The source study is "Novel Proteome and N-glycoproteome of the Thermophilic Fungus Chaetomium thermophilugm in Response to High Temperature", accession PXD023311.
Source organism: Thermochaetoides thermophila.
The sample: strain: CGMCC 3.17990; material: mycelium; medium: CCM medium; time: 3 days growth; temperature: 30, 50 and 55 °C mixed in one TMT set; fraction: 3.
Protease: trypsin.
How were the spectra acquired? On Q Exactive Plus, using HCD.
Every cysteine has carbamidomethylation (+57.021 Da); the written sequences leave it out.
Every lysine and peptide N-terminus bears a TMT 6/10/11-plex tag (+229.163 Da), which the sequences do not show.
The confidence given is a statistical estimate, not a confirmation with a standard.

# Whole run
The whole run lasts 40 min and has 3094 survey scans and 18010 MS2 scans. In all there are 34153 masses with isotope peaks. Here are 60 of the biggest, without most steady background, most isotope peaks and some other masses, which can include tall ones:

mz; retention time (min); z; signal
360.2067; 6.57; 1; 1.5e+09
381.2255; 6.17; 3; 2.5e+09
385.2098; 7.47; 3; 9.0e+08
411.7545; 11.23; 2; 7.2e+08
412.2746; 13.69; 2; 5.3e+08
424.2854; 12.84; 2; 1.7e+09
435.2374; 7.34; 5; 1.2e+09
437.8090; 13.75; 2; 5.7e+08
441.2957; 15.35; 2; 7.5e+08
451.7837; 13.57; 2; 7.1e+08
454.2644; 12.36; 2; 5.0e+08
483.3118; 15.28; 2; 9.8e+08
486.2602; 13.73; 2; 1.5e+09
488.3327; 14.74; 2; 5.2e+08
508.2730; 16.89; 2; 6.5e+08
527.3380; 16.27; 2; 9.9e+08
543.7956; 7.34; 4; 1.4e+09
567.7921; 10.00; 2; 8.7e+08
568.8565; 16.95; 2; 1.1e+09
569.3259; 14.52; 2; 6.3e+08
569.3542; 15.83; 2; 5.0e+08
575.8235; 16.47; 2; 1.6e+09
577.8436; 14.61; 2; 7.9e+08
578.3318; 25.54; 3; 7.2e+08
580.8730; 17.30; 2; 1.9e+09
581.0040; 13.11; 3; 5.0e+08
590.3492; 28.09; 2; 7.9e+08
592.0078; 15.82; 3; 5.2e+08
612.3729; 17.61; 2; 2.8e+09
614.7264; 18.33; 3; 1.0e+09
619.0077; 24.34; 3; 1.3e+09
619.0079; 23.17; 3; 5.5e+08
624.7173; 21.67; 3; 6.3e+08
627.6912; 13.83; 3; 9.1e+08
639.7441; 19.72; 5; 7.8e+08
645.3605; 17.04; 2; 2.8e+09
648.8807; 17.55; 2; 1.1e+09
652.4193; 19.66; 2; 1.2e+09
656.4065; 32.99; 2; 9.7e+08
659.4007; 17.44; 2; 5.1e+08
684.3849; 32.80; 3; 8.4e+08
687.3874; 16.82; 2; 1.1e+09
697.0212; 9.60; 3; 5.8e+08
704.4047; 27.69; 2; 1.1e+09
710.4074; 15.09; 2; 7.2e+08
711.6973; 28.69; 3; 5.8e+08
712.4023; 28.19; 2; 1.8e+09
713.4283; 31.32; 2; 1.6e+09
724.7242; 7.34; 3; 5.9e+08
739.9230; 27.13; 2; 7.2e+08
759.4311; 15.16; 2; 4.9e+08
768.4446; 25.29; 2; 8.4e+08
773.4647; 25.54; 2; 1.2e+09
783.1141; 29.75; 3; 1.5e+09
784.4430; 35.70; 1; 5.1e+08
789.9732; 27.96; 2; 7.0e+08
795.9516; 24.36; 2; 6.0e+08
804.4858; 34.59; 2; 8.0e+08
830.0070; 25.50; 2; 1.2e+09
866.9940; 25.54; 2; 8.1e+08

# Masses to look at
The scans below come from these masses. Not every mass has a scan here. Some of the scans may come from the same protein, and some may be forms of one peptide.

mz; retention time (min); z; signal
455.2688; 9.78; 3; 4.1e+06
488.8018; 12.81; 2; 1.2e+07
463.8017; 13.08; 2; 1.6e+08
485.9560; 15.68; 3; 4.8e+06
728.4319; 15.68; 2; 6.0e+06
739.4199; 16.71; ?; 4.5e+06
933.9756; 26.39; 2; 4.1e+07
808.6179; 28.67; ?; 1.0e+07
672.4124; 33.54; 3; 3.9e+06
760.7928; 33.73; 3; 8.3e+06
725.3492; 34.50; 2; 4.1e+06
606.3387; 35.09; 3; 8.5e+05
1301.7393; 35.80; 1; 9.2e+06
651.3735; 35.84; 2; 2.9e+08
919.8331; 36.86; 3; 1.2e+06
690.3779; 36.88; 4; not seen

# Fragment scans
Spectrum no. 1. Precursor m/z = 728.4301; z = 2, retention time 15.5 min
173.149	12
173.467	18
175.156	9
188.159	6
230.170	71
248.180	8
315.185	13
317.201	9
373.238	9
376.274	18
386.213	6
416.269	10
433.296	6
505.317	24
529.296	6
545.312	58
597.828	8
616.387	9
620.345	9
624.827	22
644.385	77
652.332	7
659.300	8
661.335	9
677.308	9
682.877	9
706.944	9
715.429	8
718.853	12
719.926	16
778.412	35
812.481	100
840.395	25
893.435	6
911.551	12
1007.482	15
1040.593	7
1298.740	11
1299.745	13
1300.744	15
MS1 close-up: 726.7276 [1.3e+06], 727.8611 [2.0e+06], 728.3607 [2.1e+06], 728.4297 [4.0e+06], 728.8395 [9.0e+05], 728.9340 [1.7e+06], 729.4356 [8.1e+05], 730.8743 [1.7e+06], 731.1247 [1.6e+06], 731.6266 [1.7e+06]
Likeliest peptide: SVEVPAPNGK
Chance of being right: 0.99
Source protein: Trehalase (CTHT_0056580, G0SCB0, Chaetomium thermophilum)
Assigned peaks: 230.17 tag ion | 317.20 b_1 | 376.27 y_1 | 416.27 b_2 | 433.30 y_2 | 545.31 b_3 | 616.39 a_4 | 644.39 b_4 | 715.43 y_5 | 911.55 y_7 | 1040.59 y_8

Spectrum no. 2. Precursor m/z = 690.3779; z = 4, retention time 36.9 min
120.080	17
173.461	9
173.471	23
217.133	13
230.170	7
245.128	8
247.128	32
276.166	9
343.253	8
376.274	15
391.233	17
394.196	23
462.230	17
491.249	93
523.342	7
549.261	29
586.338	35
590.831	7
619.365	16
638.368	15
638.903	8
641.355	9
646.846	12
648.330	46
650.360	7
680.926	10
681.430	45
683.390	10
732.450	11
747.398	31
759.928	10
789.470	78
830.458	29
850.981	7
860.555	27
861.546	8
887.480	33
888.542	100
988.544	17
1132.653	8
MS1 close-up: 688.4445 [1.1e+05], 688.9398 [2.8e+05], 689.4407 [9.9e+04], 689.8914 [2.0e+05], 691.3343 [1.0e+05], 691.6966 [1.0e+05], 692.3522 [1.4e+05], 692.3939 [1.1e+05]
Likeliest peptide: IQDPFGPTITVEEIGALVVSGETR isolated at M+1
Chance of being right: 0.90
Source protein: Pantetheine-phosphate adenylyltransferase-like protein (CTHT_0047770, G0SAU0, Chaetomium thermophilum)
Assigned peaks: 120.08 imm F | 230.17 tag ion | 276.17 y_2 | 343.25 b_1 | 462.23 y_4 | 549.26 y_5 | 586.34 b_3 | 648.33 y_6 | 683.39 b_4 | 747.40 y_7 | 830.46 b_5 | 887.48 b_6 | 988.54 y_10

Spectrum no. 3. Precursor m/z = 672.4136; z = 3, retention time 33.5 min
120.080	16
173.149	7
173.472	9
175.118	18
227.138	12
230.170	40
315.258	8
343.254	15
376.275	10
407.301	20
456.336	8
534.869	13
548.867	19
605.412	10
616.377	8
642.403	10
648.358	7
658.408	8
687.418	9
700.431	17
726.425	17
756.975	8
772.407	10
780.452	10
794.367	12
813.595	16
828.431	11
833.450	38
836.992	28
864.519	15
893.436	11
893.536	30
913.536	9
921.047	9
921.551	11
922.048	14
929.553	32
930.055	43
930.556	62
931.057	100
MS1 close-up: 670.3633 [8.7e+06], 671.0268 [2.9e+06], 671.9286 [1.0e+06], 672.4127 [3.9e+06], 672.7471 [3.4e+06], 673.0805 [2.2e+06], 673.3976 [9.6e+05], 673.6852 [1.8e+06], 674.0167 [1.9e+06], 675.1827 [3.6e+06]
Likeliest peptide: unknown

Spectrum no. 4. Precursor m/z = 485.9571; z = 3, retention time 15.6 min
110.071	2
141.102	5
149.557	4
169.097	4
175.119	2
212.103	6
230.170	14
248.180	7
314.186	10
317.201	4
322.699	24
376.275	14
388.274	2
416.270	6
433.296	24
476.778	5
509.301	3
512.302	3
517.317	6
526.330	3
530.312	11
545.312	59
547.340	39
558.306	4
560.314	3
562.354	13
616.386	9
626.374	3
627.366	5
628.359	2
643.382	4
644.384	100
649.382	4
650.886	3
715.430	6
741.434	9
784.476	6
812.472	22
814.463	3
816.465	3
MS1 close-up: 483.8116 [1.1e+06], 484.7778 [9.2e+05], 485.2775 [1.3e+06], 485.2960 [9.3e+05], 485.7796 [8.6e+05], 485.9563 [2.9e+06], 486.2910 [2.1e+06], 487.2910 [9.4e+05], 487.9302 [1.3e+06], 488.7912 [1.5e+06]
Same neutral mass as scan 1, in a different charge state and at about the same time. The peaks in common include scan 1's b_1, b_2, b_3, b_4, y_1, y_2 and y_5.
Likeliest peptide: SVEVPAPNGK
Chance of being right: 0.99
Source protein: Trehalase (CTHT_0056580, G0SCB0, Chaetomium thermophilum)
Assigned peaks: 141.10 int PA-CO | 169.10 int PA | 212.10 int PN | 230.17 tag ion | 314.19 y_4-NH3²⁺ | 317.20 b_1 | 322.70 y_4²⁺ | 376.28 y_1 | 388.27 a_2 | 416.27 b_2 | 433.30 y_2 | 517.32 a_3 | 530.31 y_3-NH3 | 545.31 b_3 | 547.34 y_3 | 616.39 a_4 | 626.37 b_4-H2O | 627.37 y_4-NH3 | 644.38 b_4 | 715.43 y_5 | 741.43 b_5 | 784.48 a_6 | 812.47 b_6

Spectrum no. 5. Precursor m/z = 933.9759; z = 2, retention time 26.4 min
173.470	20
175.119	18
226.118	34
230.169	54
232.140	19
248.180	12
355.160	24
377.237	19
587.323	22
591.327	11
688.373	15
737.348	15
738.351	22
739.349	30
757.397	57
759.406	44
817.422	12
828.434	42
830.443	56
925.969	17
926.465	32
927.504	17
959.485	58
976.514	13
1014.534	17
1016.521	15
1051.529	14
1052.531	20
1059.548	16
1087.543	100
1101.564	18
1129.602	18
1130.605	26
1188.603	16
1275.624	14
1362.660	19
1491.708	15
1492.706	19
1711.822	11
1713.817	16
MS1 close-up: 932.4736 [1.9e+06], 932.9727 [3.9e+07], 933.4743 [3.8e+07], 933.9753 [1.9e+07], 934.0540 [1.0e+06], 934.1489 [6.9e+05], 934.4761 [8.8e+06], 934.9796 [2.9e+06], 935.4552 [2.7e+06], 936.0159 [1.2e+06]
Likeliest peptide: FMNDIAGAPELGSTGR isolated at M+2
Chance of being right: 0.75
Source protein: NADH-ubiquinone oxidoreductase 78 kDa subunit, mitochondrial (CTHT_0005960, G0RYA1, Chaetomium thermophilum), if the peptide is right
Assigned peaks: 175.12 y_1 | 230.17 tag ion | 232.14 y_2 | 377.24 b_1 | 737.35 b_4 | 738.35 b_4+i | 739.35 b_4+2i | 926.47 y_10-H2O | 1275.62 b_10

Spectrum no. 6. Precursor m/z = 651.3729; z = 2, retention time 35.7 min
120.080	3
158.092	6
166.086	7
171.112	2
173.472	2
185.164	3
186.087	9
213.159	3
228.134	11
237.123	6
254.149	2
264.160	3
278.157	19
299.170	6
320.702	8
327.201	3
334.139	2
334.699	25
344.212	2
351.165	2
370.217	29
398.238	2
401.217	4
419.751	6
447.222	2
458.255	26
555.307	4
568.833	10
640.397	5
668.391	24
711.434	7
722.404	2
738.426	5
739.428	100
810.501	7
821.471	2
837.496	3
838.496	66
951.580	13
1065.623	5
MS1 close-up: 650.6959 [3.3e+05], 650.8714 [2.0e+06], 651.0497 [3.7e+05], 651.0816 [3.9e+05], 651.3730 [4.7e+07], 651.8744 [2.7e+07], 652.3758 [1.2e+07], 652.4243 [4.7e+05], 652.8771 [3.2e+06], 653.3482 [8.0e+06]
Likeliest peptide: NNPLAVLNAF
Chance of being right: 0.99
Source protein: Trehalase (CTHT_0056580, G0SCB0, Chaetomium thermophilum)
Assigned peaks: 120.08 imm F | 158.09 int NA-CO | 166.09 y_1 | 171.11 int AV | 185.16 int VL-CO | 186.09 int NA | 213.16 int VL | 228.13 int LN | 237.12 y_2 | 299.17 int LNA | 327.20 int VLN | 334.14 y_3-NH3 | 344.21 b_1 | 351.17 y_3 | 398.24 int AVLN | 447.22 y_4-NH3 | 458.26 b_2 | 555.31 b_3 | 640.40 a_4 | 668.39 b_4 | 711.43 a_5 | 722.40 b_5-NH3 | 739.43 b_5 | 810.50 a_6 | 821.47 b_6-NH3 | 838.50 b_6 | 951.58 b_7 | 1065.62 b_8

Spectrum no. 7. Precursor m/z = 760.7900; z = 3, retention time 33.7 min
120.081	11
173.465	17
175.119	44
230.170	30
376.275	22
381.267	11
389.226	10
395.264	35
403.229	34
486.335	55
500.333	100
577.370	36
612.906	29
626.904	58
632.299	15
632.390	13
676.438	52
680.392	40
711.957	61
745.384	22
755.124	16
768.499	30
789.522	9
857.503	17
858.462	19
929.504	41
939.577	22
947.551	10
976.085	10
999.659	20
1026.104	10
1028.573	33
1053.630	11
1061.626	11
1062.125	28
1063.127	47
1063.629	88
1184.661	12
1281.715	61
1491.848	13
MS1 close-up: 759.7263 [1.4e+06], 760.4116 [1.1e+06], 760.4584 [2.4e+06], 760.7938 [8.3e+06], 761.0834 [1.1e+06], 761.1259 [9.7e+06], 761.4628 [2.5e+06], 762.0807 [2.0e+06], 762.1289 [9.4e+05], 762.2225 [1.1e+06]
Likeliest peptide: TTKPLPGVVALLNDLDR
Chance of being right: 0.99
Source protein: Uncharacterized protein (CTHT_0031120, G0S489, Chaetomium thermophilum)
Assigned peaks: 175.12 y_1 | 230.17 tag ion | 395.26 b_3²⁺ | 403.23 y_3 | 500.33 b_5²⁺ | 577.37 b_7²⁺ | 626.90 b_8²⁺ | 632.30 y_5 | 676.44 b_9²⁺ | 711.96 b_10²⁺ | 745.38 y_6 | 755.12 p-NH3³⁺ | 768.50 b_11²⁺ | 789.52 b_3 | 858.46 y_7 | 929.50 y_8 | 939.58 b_14²⁺ | 999.66 b_5 | 1028.57 y_9 | 1053.63 b_16²⁺ | 1184.66 y_11 | 1281.72 y_12 | 1491.85 y_14

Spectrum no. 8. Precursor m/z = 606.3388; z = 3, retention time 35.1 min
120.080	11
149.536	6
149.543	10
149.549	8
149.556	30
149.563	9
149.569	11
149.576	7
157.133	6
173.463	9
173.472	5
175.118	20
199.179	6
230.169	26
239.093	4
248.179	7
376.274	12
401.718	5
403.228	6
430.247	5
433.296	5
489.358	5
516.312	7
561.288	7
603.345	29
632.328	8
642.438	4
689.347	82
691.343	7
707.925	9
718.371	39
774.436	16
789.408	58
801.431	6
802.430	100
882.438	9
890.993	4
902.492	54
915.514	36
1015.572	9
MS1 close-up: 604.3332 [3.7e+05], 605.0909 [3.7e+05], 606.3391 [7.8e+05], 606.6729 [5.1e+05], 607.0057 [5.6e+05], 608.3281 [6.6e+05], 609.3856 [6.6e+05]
Likeliest peptide: AEMAGLILADSLIDR
Chance of being right: 0.99
Source protein: Uncharacterized protein (CTHT_0009710, G0S0E3, Chaetomium thermophilum)
Assigned peaks: 175.12 y_1 | 230.17 tag ion | 403.23 y_3 | 430.25 b_2 | 516.31 y_4 | 561.29 b_3 | 603.35 y_5 | 632.33 b_4 | 689.35 b_5 | 718.37 y_6 | 774.44 a_6 | 789.41 y_7 | 802.43 b_6 | 902.49 y_8 | 915.51 b_7 | 1015.57 y_9

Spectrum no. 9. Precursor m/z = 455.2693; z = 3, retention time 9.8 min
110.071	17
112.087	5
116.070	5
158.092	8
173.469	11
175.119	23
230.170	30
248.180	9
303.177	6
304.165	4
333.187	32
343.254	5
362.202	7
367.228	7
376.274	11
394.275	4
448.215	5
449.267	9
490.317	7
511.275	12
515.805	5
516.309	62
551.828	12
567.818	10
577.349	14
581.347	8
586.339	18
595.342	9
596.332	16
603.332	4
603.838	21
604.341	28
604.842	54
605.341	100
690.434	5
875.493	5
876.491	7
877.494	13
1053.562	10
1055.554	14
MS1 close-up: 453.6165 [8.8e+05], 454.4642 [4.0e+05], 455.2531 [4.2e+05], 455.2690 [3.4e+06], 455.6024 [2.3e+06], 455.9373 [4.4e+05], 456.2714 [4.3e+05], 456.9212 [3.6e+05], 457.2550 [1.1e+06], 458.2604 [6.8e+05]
Likeliest peptide: LSKEDASR
Chance of being right: 0.99
Source protein: Dolichyl-diphosphooligosaccharide--protein glycosyltransferase subunit STT3 (CTHT_0009650, G0S0D7, Chaetomium thermophilum)
Assigned peaks: 112.09 imm R-NH3 | 158.09 y_1-NH3 | 175.12 y_1 | 230.17 tag ion | 333.19 y_3 | 343.25 b_1 | 394.28 b_3²⁺ | 448.22 y_4 | 449.27 p-H2O³⁺ | 511.28 y_7²⁺ | 516.31 b_5²⁺ | 551.83 b_6²⁺ | 586.34 b_7-H2O²⁺ | 595.34 b_7²⁺

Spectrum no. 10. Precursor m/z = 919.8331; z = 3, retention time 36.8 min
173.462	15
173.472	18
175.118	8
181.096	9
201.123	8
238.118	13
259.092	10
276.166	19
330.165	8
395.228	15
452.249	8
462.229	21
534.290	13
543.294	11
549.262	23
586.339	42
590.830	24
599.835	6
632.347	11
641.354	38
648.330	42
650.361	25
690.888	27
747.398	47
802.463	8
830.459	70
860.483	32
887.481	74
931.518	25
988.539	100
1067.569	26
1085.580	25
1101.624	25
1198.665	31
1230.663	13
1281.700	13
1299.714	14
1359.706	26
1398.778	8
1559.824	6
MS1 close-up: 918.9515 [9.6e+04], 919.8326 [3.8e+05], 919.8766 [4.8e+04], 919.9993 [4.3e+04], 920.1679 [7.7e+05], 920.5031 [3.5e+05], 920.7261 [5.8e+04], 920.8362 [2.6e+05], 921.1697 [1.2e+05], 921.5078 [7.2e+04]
Likeliest peptide: IQDPFGPTITVEEIGALVVSGETR
Chance of being right: 0.99
Source protein: Pantetheine-phosphate adenylyltransferase-like protein (CTHT_0047770, G0SAU0, Chaetomium thermophilum)
Assigned peaks: 175.12 y_1 | 201.12 int TV | 259.09 int EE | 276.17 y_2 | 330.17 int TVE | 462.23 y_4 | 549.26 y_5 | 586.34 b_3 | 641.35 int PTITVE | 648.33 y_6 | 747.40 y_7 | 802.46 a_5 | 830.46 b_5 | 860.48 y_8 | 887.48 b_6 | 931.52 y_9 | 988.54 y_10 | 1067.57 b_8-H2O | 1085.58 b_8 | 1101.62 y_11 | 1198.67 b_9 | 1230.66 y_12 | 1281.70 b_10-H2O | 1299.71 b_10 | 1359.71 y_13 | 1398.78 b_11 | 1559.82 y_15

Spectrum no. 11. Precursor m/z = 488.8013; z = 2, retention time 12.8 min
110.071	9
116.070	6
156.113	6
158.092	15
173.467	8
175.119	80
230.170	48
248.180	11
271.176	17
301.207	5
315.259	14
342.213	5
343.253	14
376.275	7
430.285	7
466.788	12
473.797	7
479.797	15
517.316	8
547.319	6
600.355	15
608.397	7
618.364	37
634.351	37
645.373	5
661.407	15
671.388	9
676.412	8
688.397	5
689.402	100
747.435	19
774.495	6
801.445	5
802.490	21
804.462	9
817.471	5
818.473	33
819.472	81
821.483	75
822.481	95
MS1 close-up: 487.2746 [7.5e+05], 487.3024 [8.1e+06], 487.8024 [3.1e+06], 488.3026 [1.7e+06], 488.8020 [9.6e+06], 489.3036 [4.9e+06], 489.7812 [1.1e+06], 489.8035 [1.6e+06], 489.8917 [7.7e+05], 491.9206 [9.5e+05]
Likeliest peptide: ISSTAIR
Chance of being right: 0.99
Source protein: Pantetheine-phosphate adenylyltransferase-like protein (CTHT_0047770, G0SAU0, Chaetomium thermophilum)
Assigned peaks: 158.09 y_1-NH3 | 175.12 y_1 | 230.17 tag ion | 271.18 y_2-NH3 | 315.26 a_1 | 342.21 y_3-NH3 | 343.25 b_1 | 430.29 b_2 | 479.80 p-H2O²⁺ | 517.32 b_3 | 547.32 y_5 | 600.36 b_4-H2O | 618.36 b_4 | 634.35 y_6 | 661.41 a_5 | 671.39 b_5-H2O | 689.40 b_5 | 774.50 a_6 | 802.49 b_6

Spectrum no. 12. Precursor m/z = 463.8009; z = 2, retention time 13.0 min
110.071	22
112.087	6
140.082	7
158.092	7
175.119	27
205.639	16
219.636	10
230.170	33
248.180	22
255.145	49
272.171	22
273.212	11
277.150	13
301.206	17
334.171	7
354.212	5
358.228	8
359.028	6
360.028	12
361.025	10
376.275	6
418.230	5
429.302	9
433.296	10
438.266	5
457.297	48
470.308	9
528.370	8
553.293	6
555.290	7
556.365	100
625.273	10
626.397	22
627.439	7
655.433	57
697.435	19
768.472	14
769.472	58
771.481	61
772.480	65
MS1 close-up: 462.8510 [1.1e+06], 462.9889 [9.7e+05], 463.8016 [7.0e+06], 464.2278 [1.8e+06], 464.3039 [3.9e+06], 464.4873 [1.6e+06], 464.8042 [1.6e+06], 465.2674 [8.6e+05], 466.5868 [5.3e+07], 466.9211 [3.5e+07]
Likeliest peptide: AGVVVPR
Chance of being right: 0.99
Source protein: NADH-ubiquinone oxidoreductase 78 kDa subunit, mitochondrial (CTHT_0005960, G0RYA1, Chaetomium thermophilum)
Assigned peaks: 112.09 imm R-NH3 | 158.09 y_1-NH3 | 175.12 y_1 | 230.17 tag ion | 255.15 y_2-NH3 | 272.17 y_2 | 273.21 a_1 | 301.21 b_1 | 354.21 y_3-NH3 | 358.23 b_2 | 429.30 a_3 | 457.30 b_3 | 470.31 y_4 | 528.37 a_4 | 556.37 b_4 | 626.40 y_6 | 627.44 a_5 | 655.43 b_5

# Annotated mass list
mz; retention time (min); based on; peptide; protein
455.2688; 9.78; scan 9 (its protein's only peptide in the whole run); LSKEDASR; Dolichyl-diphosphooligosaccharide--protein glycosyltransferase subunit STT3 (G0S0D7) (rests on one peptide)
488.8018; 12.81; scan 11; ISSTAIR; Pantetheine-phosphate adenylyltransferase-like protein (G0SAU0)
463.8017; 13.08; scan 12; AGVVVPR; NADH-ubiquinone oxidoreductase 78 kDa subunit, mitochondrial (G0RYA1)
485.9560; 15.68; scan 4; SVEVPAPNGK; Trehalase (G0SCB0)
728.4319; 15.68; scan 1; SVEVPAPNGK; Trehalase (G0SCB0)
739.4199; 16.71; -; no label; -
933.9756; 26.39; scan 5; FMNDIAGAPELGSTGR isolated at M+2 (uncertain); NADH-ubiquinone oxidoreductase 78 kDa subunit, mitochondrial (G0RYA1), if the peptide is right
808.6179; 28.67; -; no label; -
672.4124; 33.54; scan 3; no label; -
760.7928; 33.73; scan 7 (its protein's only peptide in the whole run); TTKPLPGVVALLNDLDR; Uncharacterized protein (G0S489) (rests on one peptide)
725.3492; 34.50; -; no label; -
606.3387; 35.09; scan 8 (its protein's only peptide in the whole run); AEMAGLILADSLIDR; Uncharacterized protein (G0S0E3) (rests on one peptide)
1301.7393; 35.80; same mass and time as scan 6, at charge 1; NNPLAVLNAF; Trehalase (G0SCB0)
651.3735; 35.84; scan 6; NNPLAVLNAF; Trehalase (G0SCB0)
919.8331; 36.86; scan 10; IQDPFGPTITVEEIGALVVSGETR; Pantetheine-phosphate adenylyltransferase-like protein (G0SAU0)
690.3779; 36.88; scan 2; IQDPFGPTITVEEIGALVVSGETR isolated at M+1; Pantetheine-phosphate adenylyltransferase-like protein (G0SAU0)

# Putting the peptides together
- Scans 1, 4 and 6: 2 peptides of Trehalase (CTHT_0056580, G0SCB0, Chaetomium thermophilum). These scans cover residues 268-277 and 483-492 of its 709 residues.
- Scans 2, 10 and 11: 2 peptides of Pantetheine-phosphate adenylyltransferase-like protein (CTHT_0047770, G0SAU0, Chaetomium thermophilum). These scans cover residues 324-347 and 396-402 of its 414 residues.